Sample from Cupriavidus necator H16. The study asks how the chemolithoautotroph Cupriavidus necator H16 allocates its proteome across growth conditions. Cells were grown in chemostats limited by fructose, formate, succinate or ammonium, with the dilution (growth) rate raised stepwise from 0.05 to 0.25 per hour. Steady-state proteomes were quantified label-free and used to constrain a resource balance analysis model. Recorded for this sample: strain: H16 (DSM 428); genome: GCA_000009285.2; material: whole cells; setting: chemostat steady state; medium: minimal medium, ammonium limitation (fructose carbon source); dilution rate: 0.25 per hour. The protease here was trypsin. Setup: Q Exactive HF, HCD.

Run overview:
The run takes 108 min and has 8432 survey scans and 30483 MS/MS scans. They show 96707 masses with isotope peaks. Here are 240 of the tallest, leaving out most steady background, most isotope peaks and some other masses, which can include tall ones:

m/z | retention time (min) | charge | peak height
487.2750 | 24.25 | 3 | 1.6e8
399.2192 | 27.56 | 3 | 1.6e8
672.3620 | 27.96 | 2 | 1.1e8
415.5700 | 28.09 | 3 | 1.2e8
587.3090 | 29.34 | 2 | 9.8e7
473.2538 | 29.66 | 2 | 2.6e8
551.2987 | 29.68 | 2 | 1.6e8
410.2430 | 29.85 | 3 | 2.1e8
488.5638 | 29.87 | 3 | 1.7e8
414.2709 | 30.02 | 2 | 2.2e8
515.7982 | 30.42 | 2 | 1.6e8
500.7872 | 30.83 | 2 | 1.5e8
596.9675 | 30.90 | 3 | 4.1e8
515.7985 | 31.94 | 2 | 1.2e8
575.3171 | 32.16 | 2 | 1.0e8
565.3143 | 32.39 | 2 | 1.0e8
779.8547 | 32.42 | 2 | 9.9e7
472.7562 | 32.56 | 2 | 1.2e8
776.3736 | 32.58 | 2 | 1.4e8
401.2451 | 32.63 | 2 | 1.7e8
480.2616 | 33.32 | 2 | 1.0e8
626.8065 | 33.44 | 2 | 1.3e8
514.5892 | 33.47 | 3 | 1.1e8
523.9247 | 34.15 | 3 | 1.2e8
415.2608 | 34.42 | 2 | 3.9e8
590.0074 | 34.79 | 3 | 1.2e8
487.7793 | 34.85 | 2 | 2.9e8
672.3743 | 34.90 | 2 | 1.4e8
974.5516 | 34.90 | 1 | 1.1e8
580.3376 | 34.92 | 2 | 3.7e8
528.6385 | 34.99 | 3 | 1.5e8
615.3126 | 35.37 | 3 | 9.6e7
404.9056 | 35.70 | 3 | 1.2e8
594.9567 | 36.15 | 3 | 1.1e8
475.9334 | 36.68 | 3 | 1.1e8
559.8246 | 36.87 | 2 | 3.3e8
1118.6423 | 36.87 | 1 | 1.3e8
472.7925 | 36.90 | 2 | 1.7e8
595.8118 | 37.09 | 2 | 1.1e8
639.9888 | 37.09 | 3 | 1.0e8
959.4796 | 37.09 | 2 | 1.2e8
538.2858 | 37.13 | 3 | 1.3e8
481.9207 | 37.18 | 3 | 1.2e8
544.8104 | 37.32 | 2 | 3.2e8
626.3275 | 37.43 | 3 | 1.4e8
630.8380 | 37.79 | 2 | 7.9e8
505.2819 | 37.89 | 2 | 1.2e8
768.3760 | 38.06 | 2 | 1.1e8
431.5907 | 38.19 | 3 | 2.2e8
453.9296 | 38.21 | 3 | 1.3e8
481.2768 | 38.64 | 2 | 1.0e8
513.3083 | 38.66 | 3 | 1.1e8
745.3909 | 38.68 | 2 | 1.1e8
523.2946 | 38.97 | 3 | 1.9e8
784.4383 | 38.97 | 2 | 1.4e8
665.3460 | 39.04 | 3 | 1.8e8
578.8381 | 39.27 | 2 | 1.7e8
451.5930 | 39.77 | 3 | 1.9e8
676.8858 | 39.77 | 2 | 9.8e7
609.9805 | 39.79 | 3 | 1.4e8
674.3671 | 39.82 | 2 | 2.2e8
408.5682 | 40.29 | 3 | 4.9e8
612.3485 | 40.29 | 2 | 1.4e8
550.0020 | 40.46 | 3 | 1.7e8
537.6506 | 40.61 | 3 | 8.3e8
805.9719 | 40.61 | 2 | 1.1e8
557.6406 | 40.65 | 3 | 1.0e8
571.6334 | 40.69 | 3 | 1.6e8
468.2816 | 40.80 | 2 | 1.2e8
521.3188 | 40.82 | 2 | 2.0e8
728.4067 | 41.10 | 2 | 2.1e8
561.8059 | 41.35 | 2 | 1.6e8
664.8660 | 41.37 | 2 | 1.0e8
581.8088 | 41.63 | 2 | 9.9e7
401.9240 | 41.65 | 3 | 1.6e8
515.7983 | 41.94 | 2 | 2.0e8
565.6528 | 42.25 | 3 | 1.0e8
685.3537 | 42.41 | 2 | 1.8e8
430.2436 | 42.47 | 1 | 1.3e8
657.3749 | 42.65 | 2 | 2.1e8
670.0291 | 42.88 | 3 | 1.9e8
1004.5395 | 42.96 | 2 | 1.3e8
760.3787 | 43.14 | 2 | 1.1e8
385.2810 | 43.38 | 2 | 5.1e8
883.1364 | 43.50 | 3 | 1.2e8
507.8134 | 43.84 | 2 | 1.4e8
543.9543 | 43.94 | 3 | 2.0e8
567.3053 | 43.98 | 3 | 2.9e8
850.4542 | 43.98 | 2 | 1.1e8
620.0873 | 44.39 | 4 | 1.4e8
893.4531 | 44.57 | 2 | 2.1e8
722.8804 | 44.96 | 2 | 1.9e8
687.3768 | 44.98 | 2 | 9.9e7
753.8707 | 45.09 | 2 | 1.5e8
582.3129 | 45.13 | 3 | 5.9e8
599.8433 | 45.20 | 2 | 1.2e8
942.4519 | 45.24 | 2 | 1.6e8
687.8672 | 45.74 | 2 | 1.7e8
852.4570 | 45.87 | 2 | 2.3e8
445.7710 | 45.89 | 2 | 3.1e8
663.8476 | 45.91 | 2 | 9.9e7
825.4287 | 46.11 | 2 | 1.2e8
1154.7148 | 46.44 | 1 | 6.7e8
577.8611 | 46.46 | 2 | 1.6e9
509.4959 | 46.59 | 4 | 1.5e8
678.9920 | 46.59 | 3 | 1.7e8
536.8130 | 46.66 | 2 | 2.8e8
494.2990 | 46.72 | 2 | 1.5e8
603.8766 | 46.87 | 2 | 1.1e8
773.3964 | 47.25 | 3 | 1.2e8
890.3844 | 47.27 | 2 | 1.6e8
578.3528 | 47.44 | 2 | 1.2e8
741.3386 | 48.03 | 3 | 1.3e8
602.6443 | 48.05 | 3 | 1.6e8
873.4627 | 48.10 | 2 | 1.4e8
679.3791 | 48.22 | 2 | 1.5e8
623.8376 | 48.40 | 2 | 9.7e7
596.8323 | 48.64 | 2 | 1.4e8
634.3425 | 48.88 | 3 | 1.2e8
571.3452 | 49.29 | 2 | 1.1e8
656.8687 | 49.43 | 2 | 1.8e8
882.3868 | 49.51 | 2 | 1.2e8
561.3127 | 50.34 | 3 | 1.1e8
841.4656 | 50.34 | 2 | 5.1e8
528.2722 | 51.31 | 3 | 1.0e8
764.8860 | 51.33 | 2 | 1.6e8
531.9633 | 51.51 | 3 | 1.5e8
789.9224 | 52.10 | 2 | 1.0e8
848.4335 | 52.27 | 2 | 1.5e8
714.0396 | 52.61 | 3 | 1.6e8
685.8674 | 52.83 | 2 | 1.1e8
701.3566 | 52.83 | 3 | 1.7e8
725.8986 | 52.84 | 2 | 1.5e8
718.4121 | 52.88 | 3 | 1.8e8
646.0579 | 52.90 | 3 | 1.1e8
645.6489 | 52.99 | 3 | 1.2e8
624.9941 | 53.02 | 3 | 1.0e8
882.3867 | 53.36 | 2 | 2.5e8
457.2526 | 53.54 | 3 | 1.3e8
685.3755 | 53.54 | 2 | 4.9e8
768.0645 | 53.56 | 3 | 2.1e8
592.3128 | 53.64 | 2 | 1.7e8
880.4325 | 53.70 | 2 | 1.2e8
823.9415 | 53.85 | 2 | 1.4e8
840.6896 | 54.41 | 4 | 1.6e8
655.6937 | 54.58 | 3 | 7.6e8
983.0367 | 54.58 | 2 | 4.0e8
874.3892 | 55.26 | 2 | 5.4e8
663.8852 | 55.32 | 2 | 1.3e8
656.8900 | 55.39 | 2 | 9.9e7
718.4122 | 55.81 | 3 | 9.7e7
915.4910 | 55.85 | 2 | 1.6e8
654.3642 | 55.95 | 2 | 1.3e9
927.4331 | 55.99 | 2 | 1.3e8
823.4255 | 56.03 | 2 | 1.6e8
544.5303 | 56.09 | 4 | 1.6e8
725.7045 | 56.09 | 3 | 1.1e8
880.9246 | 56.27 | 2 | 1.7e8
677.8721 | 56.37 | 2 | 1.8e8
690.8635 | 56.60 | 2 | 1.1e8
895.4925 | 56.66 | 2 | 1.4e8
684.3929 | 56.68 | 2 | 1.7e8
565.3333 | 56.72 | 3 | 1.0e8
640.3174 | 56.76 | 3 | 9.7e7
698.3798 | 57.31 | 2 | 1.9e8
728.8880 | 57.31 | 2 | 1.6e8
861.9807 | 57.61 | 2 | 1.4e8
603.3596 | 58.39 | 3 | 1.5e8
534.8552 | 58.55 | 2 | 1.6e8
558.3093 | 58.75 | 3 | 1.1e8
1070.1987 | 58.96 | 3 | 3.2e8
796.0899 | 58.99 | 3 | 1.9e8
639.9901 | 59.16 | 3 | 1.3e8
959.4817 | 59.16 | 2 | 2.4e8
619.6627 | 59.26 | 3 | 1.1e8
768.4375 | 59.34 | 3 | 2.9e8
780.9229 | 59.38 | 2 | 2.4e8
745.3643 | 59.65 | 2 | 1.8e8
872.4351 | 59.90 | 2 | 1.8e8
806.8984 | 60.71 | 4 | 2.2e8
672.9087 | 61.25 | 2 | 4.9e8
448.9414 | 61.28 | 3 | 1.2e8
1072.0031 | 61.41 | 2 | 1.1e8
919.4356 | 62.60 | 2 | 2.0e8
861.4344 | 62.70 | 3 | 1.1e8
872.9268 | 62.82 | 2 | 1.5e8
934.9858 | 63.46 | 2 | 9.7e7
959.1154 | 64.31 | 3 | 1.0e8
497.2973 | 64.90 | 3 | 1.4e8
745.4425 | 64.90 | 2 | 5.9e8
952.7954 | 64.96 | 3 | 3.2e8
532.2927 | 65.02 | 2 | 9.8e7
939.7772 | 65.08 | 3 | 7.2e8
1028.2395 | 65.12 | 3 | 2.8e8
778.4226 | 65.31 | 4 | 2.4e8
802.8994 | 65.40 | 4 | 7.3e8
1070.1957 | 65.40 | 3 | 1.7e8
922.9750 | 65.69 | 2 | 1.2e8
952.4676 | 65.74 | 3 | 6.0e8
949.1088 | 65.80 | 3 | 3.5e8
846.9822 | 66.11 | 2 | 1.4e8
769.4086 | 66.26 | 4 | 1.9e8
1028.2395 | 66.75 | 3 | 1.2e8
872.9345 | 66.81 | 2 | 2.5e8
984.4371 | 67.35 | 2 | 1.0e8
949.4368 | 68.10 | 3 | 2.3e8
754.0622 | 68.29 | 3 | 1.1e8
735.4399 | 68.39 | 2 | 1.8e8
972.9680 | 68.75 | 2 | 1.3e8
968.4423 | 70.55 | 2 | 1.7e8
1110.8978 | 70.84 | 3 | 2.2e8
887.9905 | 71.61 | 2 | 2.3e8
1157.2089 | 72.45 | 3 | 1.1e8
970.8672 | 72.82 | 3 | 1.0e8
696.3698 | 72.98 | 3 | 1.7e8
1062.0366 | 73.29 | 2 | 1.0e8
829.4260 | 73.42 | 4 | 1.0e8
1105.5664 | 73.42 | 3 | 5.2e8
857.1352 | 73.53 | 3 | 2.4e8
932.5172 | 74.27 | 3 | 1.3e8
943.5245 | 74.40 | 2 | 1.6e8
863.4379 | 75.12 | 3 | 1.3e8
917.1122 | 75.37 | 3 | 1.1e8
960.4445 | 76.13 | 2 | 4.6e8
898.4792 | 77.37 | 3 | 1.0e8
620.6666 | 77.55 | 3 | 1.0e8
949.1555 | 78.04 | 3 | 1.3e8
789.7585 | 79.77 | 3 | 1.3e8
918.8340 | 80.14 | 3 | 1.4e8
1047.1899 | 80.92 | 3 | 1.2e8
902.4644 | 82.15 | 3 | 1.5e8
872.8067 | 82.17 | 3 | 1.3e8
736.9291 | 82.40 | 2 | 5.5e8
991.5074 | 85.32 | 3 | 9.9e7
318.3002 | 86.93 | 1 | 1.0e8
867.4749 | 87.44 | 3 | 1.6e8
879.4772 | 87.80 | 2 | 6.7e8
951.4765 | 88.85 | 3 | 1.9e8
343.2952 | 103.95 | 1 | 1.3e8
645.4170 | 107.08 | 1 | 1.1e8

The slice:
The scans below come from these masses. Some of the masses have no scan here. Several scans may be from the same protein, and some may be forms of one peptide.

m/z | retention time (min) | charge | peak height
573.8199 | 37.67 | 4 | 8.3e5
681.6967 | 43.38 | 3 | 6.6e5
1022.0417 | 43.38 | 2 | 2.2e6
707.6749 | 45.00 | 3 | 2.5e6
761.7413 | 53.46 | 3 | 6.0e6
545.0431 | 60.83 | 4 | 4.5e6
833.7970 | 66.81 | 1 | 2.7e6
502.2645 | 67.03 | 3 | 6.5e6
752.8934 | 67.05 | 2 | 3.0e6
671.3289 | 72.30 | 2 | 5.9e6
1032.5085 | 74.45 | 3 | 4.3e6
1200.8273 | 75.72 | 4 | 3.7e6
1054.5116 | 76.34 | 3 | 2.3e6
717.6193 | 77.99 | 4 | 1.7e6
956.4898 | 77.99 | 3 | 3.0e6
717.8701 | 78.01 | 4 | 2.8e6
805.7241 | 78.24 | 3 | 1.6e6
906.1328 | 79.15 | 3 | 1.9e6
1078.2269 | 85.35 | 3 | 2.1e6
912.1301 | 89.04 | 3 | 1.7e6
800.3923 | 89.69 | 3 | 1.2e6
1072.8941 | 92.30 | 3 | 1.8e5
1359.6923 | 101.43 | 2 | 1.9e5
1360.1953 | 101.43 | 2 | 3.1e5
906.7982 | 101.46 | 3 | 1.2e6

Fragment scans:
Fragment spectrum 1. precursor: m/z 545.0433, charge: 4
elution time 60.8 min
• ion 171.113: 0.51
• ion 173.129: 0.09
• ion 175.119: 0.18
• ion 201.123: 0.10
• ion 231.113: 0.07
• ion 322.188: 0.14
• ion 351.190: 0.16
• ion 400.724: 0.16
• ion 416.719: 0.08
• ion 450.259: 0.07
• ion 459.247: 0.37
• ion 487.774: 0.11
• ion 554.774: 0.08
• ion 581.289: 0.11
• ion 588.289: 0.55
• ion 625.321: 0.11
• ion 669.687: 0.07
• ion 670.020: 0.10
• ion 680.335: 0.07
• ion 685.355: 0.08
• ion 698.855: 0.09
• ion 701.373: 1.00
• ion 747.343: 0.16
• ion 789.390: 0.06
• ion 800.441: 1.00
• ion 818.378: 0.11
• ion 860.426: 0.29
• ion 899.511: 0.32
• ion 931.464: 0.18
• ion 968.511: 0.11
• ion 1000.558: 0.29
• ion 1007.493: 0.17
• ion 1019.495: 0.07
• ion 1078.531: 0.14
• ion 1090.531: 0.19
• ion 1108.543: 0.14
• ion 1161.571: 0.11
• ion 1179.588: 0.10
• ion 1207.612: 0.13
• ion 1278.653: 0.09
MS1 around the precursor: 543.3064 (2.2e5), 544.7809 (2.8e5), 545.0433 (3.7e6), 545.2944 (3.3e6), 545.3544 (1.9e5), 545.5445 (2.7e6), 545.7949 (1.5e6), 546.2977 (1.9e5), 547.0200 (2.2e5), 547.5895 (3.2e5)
Peak labels:
171.113	b2
173.129	internal TV-CO
175.119	y1
201.123	internal TV
322.188	y2
351.190	y5 2+
400.724	y6 2+
450.259	y7 2+
459.247	y3
588.289	y4
669.687	y17 3+
670.020	y17 3+ 13C
701.373	y5
800.441	y6
899.511	y7
968.511	y16 2+
1000.558	y8
1278.653	b12
What it could be:
1. VAAGFAREDLFTVVLEHFR (0.99)

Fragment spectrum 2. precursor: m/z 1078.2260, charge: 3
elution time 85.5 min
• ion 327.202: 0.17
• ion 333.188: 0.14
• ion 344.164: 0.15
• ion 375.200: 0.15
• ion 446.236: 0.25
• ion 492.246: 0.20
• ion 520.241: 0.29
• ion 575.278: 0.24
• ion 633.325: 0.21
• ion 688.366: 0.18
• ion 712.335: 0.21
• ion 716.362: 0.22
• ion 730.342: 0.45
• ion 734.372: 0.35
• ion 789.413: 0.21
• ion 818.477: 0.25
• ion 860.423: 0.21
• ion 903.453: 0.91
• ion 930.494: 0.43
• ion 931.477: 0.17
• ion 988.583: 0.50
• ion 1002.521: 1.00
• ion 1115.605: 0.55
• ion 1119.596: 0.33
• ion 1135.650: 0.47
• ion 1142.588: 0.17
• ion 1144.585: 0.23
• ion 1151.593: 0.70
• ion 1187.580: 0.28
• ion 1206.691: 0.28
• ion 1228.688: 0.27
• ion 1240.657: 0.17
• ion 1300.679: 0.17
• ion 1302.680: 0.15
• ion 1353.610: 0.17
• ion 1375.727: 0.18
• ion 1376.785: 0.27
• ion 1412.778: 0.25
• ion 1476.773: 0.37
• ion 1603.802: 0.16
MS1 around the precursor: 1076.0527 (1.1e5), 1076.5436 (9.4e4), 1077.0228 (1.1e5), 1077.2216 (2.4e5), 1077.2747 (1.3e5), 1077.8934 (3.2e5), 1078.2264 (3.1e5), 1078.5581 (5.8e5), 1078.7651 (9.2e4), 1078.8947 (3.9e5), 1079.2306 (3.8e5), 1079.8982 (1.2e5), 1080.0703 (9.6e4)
Peak labels:
333.188	y3
344.164	internal PM(ox)V
712.335	b7-H2O
730.342	b7
818.477	y8
988.583	y10
1135.650	y11
1206.691	y12
1376.785	y14
What it could be:
1. EGSLPM(ox)VPPTVM(ox)GDATGALGLAFGITSAILSAR (0.60)

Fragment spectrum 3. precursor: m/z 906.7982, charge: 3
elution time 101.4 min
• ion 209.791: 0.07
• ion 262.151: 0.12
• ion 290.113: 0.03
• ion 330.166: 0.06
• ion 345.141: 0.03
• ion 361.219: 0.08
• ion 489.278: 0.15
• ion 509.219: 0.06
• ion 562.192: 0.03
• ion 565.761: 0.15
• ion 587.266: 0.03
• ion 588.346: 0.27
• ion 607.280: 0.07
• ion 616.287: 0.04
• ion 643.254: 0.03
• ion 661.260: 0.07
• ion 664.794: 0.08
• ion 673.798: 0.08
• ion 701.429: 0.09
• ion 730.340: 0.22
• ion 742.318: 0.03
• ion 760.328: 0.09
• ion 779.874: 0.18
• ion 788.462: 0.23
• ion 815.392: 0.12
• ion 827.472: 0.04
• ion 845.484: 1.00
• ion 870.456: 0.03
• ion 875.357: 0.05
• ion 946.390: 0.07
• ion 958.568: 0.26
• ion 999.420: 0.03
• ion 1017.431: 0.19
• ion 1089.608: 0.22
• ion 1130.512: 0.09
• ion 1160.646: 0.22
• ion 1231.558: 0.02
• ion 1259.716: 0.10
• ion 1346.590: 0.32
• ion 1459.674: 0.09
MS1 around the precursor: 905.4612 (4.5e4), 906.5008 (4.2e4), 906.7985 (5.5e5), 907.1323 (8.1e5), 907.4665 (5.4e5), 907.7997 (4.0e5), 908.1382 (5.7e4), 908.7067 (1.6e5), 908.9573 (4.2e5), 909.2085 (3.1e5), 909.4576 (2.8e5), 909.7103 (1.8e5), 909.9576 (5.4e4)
Peak labels:
262.151	y2
330.166	internal ITD
345.141	b4
361.219	y3
489.278	y4
562.192	b6
588.346	y5
643.254	b7-H2O
661.260	b7
701.429	y6
742.318	b8-H2O
760.328	b8
788.462	y7
827.472	y8-H2O
845.484	y8
875.357	b9
946.390	b10
958.568	y9
999.420	b11-H2O
1017.431	b11
1089.608	y10
1130.512	b12
1160.646	y11
1231.558	b13
1259.716	y12
1346.590	b14
1459.674	b15
What it could be:
1. ASGEGC(cam)VVDAAITDIVAMLGSLVQVSR (0.99)

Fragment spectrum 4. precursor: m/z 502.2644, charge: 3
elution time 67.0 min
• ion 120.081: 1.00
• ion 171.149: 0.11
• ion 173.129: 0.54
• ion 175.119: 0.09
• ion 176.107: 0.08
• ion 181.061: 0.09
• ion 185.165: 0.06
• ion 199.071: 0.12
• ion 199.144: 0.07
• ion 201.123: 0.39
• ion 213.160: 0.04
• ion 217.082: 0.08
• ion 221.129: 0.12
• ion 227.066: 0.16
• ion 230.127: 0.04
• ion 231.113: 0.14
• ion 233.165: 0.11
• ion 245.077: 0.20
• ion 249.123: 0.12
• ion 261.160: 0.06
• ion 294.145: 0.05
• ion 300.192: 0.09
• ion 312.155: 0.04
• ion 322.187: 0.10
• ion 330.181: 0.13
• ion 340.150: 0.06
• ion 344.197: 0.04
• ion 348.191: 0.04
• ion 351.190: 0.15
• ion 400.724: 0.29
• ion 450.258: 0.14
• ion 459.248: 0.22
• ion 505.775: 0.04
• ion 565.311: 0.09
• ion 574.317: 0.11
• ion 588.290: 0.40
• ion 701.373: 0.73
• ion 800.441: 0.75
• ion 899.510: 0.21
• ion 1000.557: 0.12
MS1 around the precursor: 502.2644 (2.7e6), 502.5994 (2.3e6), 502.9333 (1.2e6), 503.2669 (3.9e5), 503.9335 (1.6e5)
Relative to scan 1, this peptide measures about 672.37 Da lighter. Shared peaks include that scan's y4, y5, y5 2+, y6, y6 2+, y7, y7 2+ and y8.
Peak labels:
120.081	immonium F
171.149	internal VV-CO
173.129	internal TV-CO
175.119	y1
185.165	internal VL-CO
199.144	internal VV
201.123	internal TV
213.160	internal VL
217.082	a2
221.129	internal FT-CO
227.066	b2-H2O
230.127	y3 2+
231.113	internal FT-H2O
233.165	internal LF-CO
245.077	b2
249.123	internal FT
261.160	internal LF
300.192	internal TVV
322.187	y2
330.181	internal FTV-H2O
340.150	b3-H2O
348.191	internal FTV
351.190	y5 2+
400.724	y6 2+
450.258	y7 2+
459.248	y3
565.311	y9-H2O 2+
574.317	y9 2+
588.290	y4
701.373	y5
800.441	y6
899.510	y7
1000.557	y8
What it could be:
1. EDLFTVVLEHFR (0.99)

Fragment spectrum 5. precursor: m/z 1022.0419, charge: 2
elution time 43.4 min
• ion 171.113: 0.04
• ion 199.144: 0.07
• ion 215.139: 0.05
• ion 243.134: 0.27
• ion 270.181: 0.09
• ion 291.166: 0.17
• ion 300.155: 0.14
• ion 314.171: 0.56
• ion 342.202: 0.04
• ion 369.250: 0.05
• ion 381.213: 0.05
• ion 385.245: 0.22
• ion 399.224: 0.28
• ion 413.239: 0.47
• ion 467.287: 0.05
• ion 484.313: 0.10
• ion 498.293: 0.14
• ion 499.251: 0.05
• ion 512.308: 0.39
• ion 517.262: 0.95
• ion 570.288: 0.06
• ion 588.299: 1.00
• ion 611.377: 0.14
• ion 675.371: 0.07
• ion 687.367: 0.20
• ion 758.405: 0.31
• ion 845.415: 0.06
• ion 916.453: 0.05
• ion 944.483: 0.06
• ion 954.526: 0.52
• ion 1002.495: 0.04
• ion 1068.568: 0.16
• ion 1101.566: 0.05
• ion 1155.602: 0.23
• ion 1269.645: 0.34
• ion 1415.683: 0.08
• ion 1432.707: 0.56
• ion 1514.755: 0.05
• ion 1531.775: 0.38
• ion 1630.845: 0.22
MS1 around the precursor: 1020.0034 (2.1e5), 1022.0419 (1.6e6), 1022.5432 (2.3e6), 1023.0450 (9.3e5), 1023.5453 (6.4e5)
Peak labels:
171.113	internal AV
199.144	internal VV
215.139	a2
243.134	b2
270.181	internal AVV
291.166	y3
300.155	internal EAV
314.171	b3
369.250	internal AVVV
385.245	a4
399.224	internal EAVV
413.239	b4
484.313	a5
499.251	y5-H2O
512.308	b5
517.262	y5
570.288	y6-H2O
588.299	y6
611.377	b6
687.367	y7
758.405	y8
954.526	y10
1068.568	y11
1155.602	y12
1269.645	y13
1415.683	y14-NH3
1432.707	y14
1514.755	y15-NH3
1531.775	y15
1630.845	y16
What it could be:
1. IEAVVVYNSNPVAVAPESGK (0.99)

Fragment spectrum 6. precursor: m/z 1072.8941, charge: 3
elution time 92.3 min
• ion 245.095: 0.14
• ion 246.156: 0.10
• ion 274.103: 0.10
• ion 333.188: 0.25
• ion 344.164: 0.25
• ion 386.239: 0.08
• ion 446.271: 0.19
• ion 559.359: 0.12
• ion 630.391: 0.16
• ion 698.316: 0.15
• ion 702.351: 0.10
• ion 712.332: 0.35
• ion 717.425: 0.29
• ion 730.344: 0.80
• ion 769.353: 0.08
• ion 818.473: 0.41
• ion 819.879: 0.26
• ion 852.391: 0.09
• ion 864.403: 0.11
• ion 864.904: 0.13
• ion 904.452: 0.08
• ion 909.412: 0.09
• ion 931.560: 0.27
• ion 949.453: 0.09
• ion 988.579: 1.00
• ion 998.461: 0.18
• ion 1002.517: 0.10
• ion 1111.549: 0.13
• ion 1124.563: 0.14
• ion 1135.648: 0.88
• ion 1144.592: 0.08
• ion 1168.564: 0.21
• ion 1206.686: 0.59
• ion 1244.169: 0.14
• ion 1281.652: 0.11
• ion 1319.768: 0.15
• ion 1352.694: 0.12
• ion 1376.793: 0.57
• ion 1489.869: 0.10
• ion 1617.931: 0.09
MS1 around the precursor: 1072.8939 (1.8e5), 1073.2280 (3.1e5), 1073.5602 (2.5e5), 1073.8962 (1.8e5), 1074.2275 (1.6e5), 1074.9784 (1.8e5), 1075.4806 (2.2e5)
Peak labels:
245.095	internal PM(ox)
246.156	y2
274.103	b3
333.188	y3
344.164	internal PM(ox)V
446.271	y4
559.359	y5
630.391	y6
702.351	a7
712.332	b7-H2O
717.425	y7
730.344	b7
818.473	y8
931.560	y9
988.579	y10
1124.563	b11
1135.648	y11
1206.686	y12
1244.169	y26 2+
1319.768	y13
1376.793	y14
1489.869	y15
1617.931	y17
What it could be:
1. EGSLPM(ox)VPPTVMGDATGALGLAFGITSAILSAR (0.99)

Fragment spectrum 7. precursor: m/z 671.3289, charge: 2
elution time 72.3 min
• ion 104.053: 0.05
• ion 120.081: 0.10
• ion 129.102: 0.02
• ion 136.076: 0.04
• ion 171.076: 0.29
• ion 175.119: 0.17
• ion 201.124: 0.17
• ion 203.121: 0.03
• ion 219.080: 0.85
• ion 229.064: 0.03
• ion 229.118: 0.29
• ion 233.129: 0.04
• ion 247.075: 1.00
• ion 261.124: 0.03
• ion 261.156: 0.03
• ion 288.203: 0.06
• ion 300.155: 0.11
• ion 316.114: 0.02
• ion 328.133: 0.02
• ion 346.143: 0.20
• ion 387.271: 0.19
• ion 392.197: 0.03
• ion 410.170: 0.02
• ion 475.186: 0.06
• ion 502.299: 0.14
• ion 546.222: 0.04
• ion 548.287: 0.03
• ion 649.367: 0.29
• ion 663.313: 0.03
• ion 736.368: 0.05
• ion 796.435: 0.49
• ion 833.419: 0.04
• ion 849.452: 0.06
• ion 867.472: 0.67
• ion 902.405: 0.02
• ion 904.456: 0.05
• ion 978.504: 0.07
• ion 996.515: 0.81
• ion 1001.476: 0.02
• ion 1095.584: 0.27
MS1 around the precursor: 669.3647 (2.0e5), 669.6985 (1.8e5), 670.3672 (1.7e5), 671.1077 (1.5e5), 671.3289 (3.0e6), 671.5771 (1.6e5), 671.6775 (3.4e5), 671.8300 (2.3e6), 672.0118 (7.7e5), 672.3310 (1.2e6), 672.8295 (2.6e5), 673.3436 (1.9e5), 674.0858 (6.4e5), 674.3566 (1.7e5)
Peak labels:
104.053	immonium M
120.081	immonium F
175.119	y1
201.124	internal VE-CO
219.080	a2
229.064	b2-H2O
229.118	internal VE
247.075	b2
288.203	y2
300.155	internal VEA
328.133	b3-H2O
346.143	b3
387.271	y3
410.170	internal FFD
475.186	b4
502.299	y4
546.222	b5
649.367	y5
796.435	y6
867.472	y7
978.504	y8-H2O
996.515	y8
1095.584	y9
What it could be:
1. DMVEAFFDVIR (0.99)

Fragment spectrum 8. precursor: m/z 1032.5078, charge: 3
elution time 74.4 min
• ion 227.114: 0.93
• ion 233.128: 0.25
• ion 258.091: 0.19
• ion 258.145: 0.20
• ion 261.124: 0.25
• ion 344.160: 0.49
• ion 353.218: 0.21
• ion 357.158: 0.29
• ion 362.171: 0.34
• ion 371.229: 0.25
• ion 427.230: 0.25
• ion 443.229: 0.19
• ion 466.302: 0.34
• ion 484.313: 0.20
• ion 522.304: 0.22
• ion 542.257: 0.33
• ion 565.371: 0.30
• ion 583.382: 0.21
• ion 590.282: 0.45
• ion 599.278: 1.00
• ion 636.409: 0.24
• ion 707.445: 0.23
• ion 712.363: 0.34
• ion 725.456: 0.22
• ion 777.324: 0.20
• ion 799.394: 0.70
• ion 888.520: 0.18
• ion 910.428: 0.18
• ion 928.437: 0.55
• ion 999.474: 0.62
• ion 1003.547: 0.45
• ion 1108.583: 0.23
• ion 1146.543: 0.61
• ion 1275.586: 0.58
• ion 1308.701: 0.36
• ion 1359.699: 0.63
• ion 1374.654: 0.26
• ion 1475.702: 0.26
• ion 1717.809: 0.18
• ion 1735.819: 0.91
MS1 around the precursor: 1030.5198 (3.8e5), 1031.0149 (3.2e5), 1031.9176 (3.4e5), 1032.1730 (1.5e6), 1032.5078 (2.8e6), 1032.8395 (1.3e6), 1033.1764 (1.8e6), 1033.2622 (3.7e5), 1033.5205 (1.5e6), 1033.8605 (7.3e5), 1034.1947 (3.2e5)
Peak labels:
227.114	y2
233.128	internal PY-CO
258.091	internal PC(cam)
258.145	b3
261.124	internal PY
344.160	internal PYT-H2O
353.218	b4-H2O
357.158	internal PC(cam)V
362.171	internal PYT
371.229	b4
427.230	y4
466.302	b5-H2O
484.313	b5
542.257	y5
565.371	b6-H2O
583.382	b6
590.282	internal PYTVE
599.278	y6
636.409	b7-H2O
707.445	b8-H2O
712.363	y7
725.456	b8
799.394	y8
888.520	b9
910.428	y9-H2O
928.437	y9
999.474	y10
1003.547	b10
1146.543	y11
1275.586	y12
1359.699	b13
1374.654	y13
1475.702	y14
1717.809	y16-H2O
1735.819	y16
What it could be:
1. SIGILVAAYDPC(cam)VPYTVEFAESLGDTVHA selected as M+1 (0.99)

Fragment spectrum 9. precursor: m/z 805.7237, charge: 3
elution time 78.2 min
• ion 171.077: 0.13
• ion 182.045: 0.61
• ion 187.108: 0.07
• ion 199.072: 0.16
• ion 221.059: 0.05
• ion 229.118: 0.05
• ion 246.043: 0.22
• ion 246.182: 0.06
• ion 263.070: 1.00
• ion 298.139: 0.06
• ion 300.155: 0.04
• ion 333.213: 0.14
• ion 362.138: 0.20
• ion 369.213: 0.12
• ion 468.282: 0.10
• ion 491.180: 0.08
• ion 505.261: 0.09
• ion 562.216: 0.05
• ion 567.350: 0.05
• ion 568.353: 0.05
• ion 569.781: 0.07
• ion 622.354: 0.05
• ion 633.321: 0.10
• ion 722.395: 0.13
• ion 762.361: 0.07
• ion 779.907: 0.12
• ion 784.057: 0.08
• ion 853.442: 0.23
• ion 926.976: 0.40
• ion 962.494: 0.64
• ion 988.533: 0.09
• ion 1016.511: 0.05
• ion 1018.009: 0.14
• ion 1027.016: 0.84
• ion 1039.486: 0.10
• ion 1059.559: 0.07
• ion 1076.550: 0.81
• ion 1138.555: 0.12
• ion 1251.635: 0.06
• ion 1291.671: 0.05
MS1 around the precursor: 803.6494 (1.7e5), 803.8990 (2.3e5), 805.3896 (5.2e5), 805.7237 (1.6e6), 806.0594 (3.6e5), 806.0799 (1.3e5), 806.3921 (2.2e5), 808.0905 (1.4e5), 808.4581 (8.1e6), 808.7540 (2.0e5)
Peak labels:
187.108	internal SV
199.072	b2-CH4SO
229.118	internal VE
246.182	y2
263.070	b2
298.139	b3-CH4SO
300.155	internal VEA
333.213	y3
362.138	b3
491.180	b4
505.261	y5
562.216	b5
633.321	y6
722.395	y13 2+
762.361	y7
779.907	y14 2+
784.057	prec-CH4SO 3+
853.442	y15 2+
926.976	y16 2+
962.494	y17 2+
1018.009	y18-H2O 2+
1027.016	y18 2+
1076.550	y19 2+
What it could be:
1. DM(ox)VEAFFDVIREALEQGDSVK selected as M+1 (0.99)

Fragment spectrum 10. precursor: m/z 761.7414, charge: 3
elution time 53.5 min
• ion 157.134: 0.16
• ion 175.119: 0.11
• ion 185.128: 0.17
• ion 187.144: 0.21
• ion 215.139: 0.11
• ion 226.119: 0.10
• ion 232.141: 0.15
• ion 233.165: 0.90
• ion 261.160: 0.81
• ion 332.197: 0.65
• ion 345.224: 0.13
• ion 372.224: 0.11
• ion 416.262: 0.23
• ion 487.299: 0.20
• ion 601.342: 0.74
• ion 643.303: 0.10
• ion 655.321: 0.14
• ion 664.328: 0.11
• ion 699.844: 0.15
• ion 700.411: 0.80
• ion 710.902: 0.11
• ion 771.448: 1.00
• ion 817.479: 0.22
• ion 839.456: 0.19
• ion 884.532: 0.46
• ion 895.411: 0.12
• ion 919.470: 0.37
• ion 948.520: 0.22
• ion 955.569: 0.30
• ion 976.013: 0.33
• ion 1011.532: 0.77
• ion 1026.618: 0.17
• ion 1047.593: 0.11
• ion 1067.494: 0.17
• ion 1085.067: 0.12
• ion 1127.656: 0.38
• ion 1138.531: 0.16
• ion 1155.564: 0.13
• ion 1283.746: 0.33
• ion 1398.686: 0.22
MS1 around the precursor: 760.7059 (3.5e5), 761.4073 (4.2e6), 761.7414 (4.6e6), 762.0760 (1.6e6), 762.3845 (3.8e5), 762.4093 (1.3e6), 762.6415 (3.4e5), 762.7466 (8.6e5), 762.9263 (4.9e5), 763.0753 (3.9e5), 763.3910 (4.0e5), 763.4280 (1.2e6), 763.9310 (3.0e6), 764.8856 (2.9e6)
Peak labels:
157.134	internal AL-CO
175.119	y1
185.128	internal AL
232.141	y2
233.165	a2
261.160	b2
332.197	b3
345.224	y3
416.262	y4
487.299	y5
601.342	y6
655.321	b13-H2O 2+
664.328	b13 2+
699.844	b14 2+
700.411	y7
710.902	y15 2+
771.448	y8
839.456	y18 2+
884.532	y9
919.470	y19 2+
955.569	y10
976.013	y20 2+
1011.532	y21 2+
1085.067	y22 2+
1127.656	y12
1155.564	b11
1283.746	y14
1398.686	b14
What it could be:
1. LFALC(cam)GEAHGVTAALAVNAALGR selected as M+1 (0.99)

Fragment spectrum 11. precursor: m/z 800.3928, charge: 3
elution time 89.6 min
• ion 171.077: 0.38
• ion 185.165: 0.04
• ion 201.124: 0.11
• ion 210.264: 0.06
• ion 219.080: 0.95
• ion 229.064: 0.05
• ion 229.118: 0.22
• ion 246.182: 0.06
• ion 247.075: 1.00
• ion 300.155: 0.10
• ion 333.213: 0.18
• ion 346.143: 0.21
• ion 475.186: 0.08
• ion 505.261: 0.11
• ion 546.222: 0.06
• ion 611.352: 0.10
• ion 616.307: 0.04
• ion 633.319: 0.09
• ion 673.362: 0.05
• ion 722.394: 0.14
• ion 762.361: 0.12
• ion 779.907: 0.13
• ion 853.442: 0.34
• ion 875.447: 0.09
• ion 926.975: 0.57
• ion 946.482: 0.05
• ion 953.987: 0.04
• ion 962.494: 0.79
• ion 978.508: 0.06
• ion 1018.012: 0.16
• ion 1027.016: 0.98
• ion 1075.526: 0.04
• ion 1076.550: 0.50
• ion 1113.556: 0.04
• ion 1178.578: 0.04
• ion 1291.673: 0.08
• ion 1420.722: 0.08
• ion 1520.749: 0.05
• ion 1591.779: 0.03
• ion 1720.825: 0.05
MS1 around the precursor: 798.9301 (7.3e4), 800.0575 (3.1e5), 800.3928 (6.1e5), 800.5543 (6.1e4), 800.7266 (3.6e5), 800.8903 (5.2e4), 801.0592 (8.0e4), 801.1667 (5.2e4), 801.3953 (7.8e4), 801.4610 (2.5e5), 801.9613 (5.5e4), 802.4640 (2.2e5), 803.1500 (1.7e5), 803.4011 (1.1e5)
Peak labels:
201.124	internal VE-CO
219.080	a2
229.064	b2-H2O
229.118	internal VE
246.182	y2
247.075	b2
300.155	internal VEA
333.213	y3
346.143	b3
475.186	b4
505.261	y5
546.222	b5
633.319	y6
722.394	y13 2+
762.361	y7
779.907	y14 2+
853.442	y15 2+
875.447	y8
926.975	y16 2+
946.482	y9
953.987	y17-NH3 2+
962.494	y17 2+
1018.012	y18-H2O 2+
1027.016	y18 2+
1075.526	y10
1076.550	y19 2+
What it could be:
1. DMVEAFFDVIREALEQGDSVK selected as M+1 (0.99)

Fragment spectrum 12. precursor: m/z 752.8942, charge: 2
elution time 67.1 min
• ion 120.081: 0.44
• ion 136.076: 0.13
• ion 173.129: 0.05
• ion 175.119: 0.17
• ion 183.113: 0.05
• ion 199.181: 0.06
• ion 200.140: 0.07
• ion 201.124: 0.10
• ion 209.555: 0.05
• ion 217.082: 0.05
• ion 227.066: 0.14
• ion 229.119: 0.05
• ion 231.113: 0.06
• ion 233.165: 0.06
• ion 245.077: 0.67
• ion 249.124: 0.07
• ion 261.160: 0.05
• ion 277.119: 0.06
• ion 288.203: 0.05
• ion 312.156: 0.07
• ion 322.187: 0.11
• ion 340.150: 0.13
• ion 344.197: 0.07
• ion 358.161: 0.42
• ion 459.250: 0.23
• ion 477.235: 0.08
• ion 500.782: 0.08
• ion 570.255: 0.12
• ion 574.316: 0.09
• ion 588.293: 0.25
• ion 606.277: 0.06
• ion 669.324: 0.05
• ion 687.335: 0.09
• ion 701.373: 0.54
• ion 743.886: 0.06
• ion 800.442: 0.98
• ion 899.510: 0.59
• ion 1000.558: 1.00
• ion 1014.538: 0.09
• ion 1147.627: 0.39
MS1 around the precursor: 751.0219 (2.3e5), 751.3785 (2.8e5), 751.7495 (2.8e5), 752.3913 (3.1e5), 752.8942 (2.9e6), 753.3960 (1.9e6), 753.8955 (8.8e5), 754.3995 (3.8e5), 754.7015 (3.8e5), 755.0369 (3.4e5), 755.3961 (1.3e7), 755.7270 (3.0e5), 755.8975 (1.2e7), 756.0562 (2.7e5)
Same neutral mass as scan 4, in a different charge state and at about the same time. The peaks in common include that scan's y2, y3, y4, y5, y6, y7, y8 and y9 2+.
Peak labels:
120.081	immonium F
173.129	internal TV-CO
175.119	y1
183.113	internal TV-H2O
201.124	internal TV
217.082	a2
227.066	b2-H2O
229.119	internal DL
231.113	internal FT-H2O
233.165	internal LF-CO
245.077	b2
249.124	internal FT
261.160	internal LF
322.187	y2
340.150	b3-H2O
358.161	b3
459.250	y3
477.235	internal DLFT
500.782	y8 2+
574.316	y9 2+
588.293	y4
606.277	b5
687.335	b6-H2O
701.373	y5
743.886	prec-H2O 2+
800.442	y6
899.510	y7
1000.558	y8
1147.627	y9
What it could be:
1. EDLFTVVLEHFR (0.99)

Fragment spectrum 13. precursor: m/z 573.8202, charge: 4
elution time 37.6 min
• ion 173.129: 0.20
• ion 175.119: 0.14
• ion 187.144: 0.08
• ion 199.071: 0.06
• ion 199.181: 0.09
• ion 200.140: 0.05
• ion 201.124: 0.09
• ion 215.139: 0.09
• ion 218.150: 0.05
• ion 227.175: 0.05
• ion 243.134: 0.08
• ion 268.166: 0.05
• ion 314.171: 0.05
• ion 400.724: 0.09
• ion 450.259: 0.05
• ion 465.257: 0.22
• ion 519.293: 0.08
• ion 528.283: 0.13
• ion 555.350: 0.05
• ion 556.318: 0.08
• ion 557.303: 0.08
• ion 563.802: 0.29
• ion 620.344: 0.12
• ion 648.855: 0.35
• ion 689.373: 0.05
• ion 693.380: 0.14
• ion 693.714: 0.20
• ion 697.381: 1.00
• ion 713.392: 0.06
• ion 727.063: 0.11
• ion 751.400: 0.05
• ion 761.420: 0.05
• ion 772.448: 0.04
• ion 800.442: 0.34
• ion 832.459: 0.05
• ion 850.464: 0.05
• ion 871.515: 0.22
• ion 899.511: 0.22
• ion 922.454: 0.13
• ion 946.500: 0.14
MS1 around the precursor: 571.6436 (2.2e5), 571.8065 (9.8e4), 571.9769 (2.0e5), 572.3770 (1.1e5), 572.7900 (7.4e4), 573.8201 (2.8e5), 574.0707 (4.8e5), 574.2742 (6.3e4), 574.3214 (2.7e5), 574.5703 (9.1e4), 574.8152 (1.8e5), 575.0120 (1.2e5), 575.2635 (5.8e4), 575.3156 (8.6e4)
Peak labels:
175.119	y1
187.144	a2
215.139	b2
268.166	internal PGI
314.171	internal LAE
400.724	b7 2+
450.259	b8 2+
465.257	y13 3+
528.283	y9 2+
563.802	y10 2+
620.344	y11 2+
648.855	y12 2+
693.380	y19 3+
693.714	y19 3+ 13C
697.381	y13 2+
713.392	y6
727.063	y20 3+
772.448	a7
800.442	b7
871.515	a8
899.511	b8
What it could be:
1. LTFRPGQVPGIAGERPQLAER (0.99)

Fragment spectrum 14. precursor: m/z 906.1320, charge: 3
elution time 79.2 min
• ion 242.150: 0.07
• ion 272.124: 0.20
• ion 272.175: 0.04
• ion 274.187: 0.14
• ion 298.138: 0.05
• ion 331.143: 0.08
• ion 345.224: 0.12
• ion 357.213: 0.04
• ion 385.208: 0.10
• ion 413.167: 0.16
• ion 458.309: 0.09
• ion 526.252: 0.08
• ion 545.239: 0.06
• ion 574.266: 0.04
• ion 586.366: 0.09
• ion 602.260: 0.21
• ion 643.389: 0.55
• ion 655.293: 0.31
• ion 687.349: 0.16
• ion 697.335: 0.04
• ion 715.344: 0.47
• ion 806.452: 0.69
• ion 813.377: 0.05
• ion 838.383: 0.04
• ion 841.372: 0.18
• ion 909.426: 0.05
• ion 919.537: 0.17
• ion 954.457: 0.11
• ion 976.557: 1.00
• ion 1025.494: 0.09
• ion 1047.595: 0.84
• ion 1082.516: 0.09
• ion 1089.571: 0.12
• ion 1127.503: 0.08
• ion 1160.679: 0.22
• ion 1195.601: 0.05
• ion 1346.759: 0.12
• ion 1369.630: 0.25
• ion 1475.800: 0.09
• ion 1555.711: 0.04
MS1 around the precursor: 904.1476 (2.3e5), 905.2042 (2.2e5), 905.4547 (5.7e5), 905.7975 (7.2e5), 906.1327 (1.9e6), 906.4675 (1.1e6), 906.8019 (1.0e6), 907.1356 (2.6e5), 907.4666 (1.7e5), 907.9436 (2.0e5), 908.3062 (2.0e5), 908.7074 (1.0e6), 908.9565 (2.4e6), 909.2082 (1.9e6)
Peak labels:
242.150	internal QL
272.124	b3
274.187	y2
298.138	internal PAE
331.143	internal IC(cam)G
345.224	y3
357.213	a4
385.208	b4
413.167	internal PAED
458.309	y4
526.252	internal PAEDI
545.239	b5
574.266	a6
586.366	y5
602.260	b6
643.389	y6
655.293	internal PAEDIE
687.349	a7
697.335	b7-H2O
715.344	b7
806.452	y7
919.537	y8
976.557	y9
1047.595	y10
1127.503	b11
1160.679	y11
1346.759	y12
1369.630	b13
1475.800	y13
1555.711	b14
What it could be:
1. AAEIC(cam)GIPAEDIEWLAGLYGQLAVR selected as M+1 (0.99)

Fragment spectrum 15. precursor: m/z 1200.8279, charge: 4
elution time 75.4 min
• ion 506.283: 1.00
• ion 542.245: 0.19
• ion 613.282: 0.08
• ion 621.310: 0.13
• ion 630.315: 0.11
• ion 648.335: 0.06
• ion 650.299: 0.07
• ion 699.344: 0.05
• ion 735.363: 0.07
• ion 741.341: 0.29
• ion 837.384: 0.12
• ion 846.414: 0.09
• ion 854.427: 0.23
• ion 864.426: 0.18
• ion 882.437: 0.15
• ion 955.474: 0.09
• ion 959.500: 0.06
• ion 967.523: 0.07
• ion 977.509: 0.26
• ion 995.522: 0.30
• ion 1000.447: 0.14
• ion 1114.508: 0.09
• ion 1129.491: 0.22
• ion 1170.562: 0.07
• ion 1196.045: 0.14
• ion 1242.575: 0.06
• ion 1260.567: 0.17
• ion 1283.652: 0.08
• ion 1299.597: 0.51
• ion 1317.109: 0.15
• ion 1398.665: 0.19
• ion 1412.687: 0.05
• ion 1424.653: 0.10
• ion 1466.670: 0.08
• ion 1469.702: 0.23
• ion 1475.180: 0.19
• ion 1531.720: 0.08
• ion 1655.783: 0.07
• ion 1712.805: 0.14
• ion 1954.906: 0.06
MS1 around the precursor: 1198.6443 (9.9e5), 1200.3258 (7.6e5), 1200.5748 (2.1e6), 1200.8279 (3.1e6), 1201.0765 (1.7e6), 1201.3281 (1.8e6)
Peak labels: no ion series assigned
What it could be: unassigned

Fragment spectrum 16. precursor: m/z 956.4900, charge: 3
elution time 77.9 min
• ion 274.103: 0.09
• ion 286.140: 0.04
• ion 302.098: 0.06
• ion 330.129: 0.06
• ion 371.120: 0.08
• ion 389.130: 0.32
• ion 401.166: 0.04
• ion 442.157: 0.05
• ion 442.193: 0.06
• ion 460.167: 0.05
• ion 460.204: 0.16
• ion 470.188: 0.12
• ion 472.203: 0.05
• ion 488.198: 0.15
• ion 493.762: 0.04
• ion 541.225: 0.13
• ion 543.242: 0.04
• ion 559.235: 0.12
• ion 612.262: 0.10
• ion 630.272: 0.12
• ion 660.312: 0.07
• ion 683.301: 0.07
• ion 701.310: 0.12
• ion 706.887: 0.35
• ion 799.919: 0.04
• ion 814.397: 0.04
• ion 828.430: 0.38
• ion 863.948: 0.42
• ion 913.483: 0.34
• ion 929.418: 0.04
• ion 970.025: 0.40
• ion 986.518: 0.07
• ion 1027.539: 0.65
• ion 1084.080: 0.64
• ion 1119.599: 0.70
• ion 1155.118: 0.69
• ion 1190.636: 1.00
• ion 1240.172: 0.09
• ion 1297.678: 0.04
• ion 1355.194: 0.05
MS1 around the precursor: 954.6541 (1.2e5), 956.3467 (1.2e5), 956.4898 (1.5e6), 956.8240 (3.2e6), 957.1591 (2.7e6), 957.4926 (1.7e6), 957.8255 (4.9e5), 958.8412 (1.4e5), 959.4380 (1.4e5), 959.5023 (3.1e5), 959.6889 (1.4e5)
Peak labels:
274.103	b3
286.140	internal DVA
302.098	internal ADD
330.129	internal DDV
371.120	b4-H2O
389.130	b4
401.166	internal ADDV
460.204	a5
470.188	b5-H2O
488.198	b5
493.762	y9 2+
541.225	b6-H2O
559.235	b6
612.262	b7-H2O
630.272	b7
660.312	y6
683.301	b8-H2O
701.310	b8
706.887	y13 2+
799.919	y15 2+
814.397	b9
828.430	y16 2+
863.948	y17 2+
913.483	y18 2+
929.418	b10
970.025	y19 2+
986.518	y9
1027.539	y20 2+
1084.080	y21 2+
1119.599	y22 2+
1155.118	y23 2+
1190.636	y24 2+
1240.172	y25 2+
1297.678	y26 2+
1355.194	y27 2+
What it could be:
1. SADDVAAALDLVAGADALIEGLRPGAMER (0.99)

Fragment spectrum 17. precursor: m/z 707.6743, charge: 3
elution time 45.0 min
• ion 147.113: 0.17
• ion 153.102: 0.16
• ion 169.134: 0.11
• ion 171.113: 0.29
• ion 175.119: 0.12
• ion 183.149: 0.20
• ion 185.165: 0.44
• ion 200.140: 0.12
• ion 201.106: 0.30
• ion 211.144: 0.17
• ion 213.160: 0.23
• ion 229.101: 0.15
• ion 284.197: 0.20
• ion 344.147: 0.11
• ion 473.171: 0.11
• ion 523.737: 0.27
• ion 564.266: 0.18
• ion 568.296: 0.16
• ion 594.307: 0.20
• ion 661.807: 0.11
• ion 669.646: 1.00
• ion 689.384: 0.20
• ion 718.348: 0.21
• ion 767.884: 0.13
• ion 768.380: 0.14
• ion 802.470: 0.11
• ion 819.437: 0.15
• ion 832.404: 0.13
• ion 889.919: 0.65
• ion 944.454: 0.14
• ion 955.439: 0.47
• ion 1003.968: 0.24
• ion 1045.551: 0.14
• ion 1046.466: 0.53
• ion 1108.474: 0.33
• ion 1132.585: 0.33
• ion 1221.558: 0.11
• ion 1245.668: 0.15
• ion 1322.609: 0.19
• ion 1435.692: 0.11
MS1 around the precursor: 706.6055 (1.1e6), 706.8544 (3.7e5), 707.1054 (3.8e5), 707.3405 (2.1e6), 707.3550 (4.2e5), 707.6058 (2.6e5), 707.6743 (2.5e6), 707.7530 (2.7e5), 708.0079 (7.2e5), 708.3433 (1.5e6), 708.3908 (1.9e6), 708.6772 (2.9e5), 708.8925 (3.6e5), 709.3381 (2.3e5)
Peak labels:
147.113	y1
183.149	a2
211.144	b2
344.147	internal DEV
473.171	internal PMDE
661.807	y11 2+
669.646	y17 3+
718.348	y12 2+
767.884	y13 2+
768.380	y13 2+ 13C
832.404	y14 2+
889.919	y15 2+
955.439	y16 2+
1003.968	y17 2+
1108.474	y9
1221.558	y10
1322.609	y11
1435.692	y12
What it could be:
1. LPMDEVLTISEEDRDTEK selected as M+1 (0.99)

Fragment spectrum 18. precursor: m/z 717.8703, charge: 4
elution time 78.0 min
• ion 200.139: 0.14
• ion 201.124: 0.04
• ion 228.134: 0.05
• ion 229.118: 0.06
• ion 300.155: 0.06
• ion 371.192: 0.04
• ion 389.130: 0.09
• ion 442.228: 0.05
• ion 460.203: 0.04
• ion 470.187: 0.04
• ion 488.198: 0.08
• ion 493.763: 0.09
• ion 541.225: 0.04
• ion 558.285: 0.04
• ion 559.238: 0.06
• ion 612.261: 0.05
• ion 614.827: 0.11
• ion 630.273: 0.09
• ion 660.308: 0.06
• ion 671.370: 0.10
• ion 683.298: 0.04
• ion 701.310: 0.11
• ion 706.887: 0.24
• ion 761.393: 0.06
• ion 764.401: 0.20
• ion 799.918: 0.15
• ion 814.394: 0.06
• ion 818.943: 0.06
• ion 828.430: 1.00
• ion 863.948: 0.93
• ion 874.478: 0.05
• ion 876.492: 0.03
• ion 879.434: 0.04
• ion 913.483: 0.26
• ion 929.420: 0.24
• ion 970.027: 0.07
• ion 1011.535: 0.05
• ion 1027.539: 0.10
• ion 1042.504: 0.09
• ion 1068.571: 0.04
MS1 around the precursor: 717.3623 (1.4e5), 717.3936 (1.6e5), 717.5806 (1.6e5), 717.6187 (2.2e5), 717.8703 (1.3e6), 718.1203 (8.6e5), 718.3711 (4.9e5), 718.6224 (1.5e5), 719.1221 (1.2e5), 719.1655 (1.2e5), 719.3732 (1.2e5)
Peak labels:
201.124	internal LD-CO
228.134	internal VAG
229.118	internal LD
300.155	internal ALD
371.192	internal AALD
389.130	b4
460.203	a5
470.187	b5-H2O
488.198	b5
493.763	y9 2+
541.225	b6-H2O
558.285	y10 2+
559.238	b6
612.261	b7-H2O
614.827	y11 2+
630.273	b7
660.308	y6
671.370	y12 2+
683.298	b8-H2O
701.310	b8
706.887	y13 2+
764.401	y14 2+
799.918	y15 2+
814.394	b9
828.430	y16 2+
863.948	y17 2+
913.483	y18 2+
929.420	b10
970.027	y19 2+
1027.539	y20 2+
1042.504	b11
What it could be:
1. SADDVAAALDLVAGADALIEGLRPGAMER selected as M+1 (0.99)

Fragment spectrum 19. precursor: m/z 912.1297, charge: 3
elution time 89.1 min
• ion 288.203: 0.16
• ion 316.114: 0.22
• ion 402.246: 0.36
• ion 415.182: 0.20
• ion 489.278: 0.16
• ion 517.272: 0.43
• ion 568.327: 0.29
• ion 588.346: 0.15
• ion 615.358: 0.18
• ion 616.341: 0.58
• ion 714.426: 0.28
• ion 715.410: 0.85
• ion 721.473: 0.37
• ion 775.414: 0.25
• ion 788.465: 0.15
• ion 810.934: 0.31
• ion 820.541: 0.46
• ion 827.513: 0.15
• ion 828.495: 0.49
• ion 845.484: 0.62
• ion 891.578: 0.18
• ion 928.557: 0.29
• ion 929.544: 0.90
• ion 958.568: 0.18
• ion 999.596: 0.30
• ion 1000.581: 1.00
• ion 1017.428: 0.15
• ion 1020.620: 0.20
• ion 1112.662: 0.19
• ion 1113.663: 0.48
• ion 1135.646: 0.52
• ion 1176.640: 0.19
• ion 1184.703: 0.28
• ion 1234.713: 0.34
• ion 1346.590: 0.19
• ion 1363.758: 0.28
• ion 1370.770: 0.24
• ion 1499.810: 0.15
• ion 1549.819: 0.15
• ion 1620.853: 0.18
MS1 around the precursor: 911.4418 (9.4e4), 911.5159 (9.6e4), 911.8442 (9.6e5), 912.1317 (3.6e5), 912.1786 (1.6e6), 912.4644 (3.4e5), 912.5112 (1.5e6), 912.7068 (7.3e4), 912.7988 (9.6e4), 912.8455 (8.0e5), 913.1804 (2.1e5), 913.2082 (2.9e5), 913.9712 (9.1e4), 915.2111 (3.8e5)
Compared with scan 3, the neutral mass is about 15.99 Da heavier. Shared peaks include that scan's b11, b14, y4, y5, y7, y8 and y9. Shifted by that mass: scan 3's y11 to 1176.640.
Peak labels:
489.278	y4
588.346	y5
788.465	y7
845.484	y8
958.568	y9
1017.428	b11
1176.640	y11
1346.590	b14
1370.770	y13-H2O
What it could be:
1. ASGEGC(cam)VVDAAITDIVAM(ox)LGSLVQVSR (0.90)

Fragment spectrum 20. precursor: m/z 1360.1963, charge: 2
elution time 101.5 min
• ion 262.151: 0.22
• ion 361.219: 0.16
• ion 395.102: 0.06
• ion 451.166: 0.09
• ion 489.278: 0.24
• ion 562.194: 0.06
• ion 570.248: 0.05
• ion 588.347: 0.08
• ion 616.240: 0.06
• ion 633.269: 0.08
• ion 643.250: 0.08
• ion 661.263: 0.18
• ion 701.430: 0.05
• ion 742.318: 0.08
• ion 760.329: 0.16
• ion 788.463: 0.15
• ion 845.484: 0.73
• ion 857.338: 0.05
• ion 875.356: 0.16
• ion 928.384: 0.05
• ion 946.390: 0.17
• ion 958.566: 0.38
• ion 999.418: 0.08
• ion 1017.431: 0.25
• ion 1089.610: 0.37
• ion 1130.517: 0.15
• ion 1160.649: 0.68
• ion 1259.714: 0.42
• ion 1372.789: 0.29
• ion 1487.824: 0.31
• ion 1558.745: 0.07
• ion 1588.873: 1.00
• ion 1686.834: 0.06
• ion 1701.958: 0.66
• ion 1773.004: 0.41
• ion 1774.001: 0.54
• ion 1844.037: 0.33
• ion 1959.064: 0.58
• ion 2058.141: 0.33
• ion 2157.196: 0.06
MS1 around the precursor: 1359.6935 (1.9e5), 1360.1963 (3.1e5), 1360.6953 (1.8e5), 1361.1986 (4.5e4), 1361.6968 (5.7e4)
Peak labels:
262.151	y2
361.219	y3
489.278	y4
562.194	b6
588.347	y5
633.269	a7
643.250	b7-H2O
661.263	b7
701.430	y6
742.318	b8-H2O
760.329	b8
788.463	y7
845.484	y8
857.338	b9-H2O
875.356	b9
928.384	b10-H2O
946.390	b10
958.566	y9
999.418	b11-H2O
1017.431	b11
1089.610	y10
1130.517	b12
1160.649	y11
1259.714	y12
1372.789	y13
1487.824	y14
1558.745	b16
1588.873	y15
1701.958	y16
1773.004	y17
1774.001	y17 13C
1844.037	y18
1959.064	y19
2058.141	y20
2157.196	y21
What it could be:
1. ASGEGC(cam)VVDAAITDIVAMLGSLVQVSR selected as M+1 (0.99)

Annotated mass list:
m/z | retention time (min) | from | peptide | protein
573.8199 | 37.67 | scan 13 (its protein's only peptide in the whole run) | LTFRPGQVPGIAGERPQLAER | hoxV (rests on one peptide)
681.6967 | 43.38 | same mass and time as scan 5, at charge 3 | IEAVVVYNSNPVAVAPESGK | Molybdopterin oxidoreductase (Q0K6K5)
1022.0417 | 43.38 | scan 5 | IEAVVVYNSNPVAVAPESGK | Molybdopterin oxidoreductase (Q0K6K5)
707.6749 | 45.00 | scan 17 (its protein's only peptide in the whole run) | LPMDEVLTISEEDRDTEK selected as M+1 | D-alanyl-D-alanine endopeptidase (A0AAE5ZDF1) (rests on one peptide)
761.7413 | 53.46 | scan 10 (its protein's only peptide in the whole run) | LFALC(cam)GEAHGVTAALAVNAALGR selected as M+1 | hoxV (rests on one peptide)
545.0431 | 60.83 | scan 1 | VAAGFAREDLFTVVLEHFR | Molybdopterin oxidoreductase (Q0K6K5)
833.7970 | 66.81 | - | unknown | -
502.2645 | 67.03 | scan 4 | EDLFTVVLEHFR | Molybdopterin oxidoreductase (Q0K6K5)
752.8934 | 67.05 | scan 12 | EDLFTVVLEHFR | Molybdopterin oxidoreductase (Q0K6K5)
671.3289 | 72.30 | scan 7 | DMVEAFFDVIR | ihfA
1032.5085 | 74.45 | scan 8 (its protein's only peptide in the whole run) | SIGILVAAYDPC(cam)VPYTVEFAESLGDTVHA selected as M+1 | hoxV (rests on one peptide)
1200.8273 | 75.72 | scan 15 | unknown | -
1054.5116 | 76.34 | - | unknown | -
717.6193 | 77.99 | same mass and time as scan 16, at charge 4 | SADDVAAALDLVAGADALIEGLRPGAMER | caiB
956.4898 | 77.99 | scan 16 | SADDVAAALDLVAGADALIEGLRPGAMER | caiB
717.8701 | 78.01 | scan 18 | SADDVAAALDLVAGADALIEGLRPGAMER selected as M+1 | caiB
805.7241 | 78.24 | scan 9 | DM(ox)VEAFFDVIREALEQGDSVK selected as M+1 | ihfA
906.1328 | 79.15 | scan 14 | AAEIC(cam)GIPAEDIEWLAGLYGQLAVR selected as M+1 | Molybdopterin oxidoreductase (Q0K6K5)
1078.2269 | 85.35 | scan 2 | EGSLPM(ox)VPPTVM(ox)GDATGALGLAFGITSAILSAR (uncertain) | caiB, if the peptide is right
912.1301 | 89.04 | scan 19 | ASGEGC(cam)VVDAAITDIVAM(ox)LGSLVQVSR | caiB
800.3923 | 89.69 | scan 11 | DMVEAFFDVIREALEQGDSVK selected as M+1 | ihfA
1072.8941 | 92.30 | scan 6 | EGSLPM(ox)VPPTVMGDATGALGLAFGITSAILSAR | caiB
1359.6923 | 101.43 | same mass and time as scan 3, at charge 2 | ASGEGC(cam)VVDAAITDIVAMLGSLVQVSR | caiB
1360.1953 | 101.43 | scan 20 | ASGEGC(cam)VVDAAITDIVAMLGSLVQVSR selected as M+1 | caiB
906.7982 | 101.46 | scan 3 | ASGEGC(cam)VVDAAITDIVAMLGSLVQVSR | caiB

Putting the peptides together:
- Scans 1, 4, 5, 12 and 14: 4 peptides of Molybdopterin oxidoreductase (H16_A3292, Q0K6K5). These scans cover residues 265-289 and 384-422 of its 702 residues.
- Scans 3, 6, 16, 18, 19 and 20: 3 peptides of CoA transferase (caiB, Q0KE87). These scans cover residues 77-105 and 157-216 of its 355 residues. Scan 2 may belong here too.
- Scans 7, 9 and 11: 2 peptides of Integration host factor subunit alpha (ihfA, A0AAE6DFQ9). These scans cover residues 62-82 of its 136 residues.
- Scans 8, 10 and 13: 3 peptides of Hydrogenase expression/formation protein HoxV (hoxV, P31914). These scans cover residues 11-31, 48-70 and 355-383 of its 383 residues.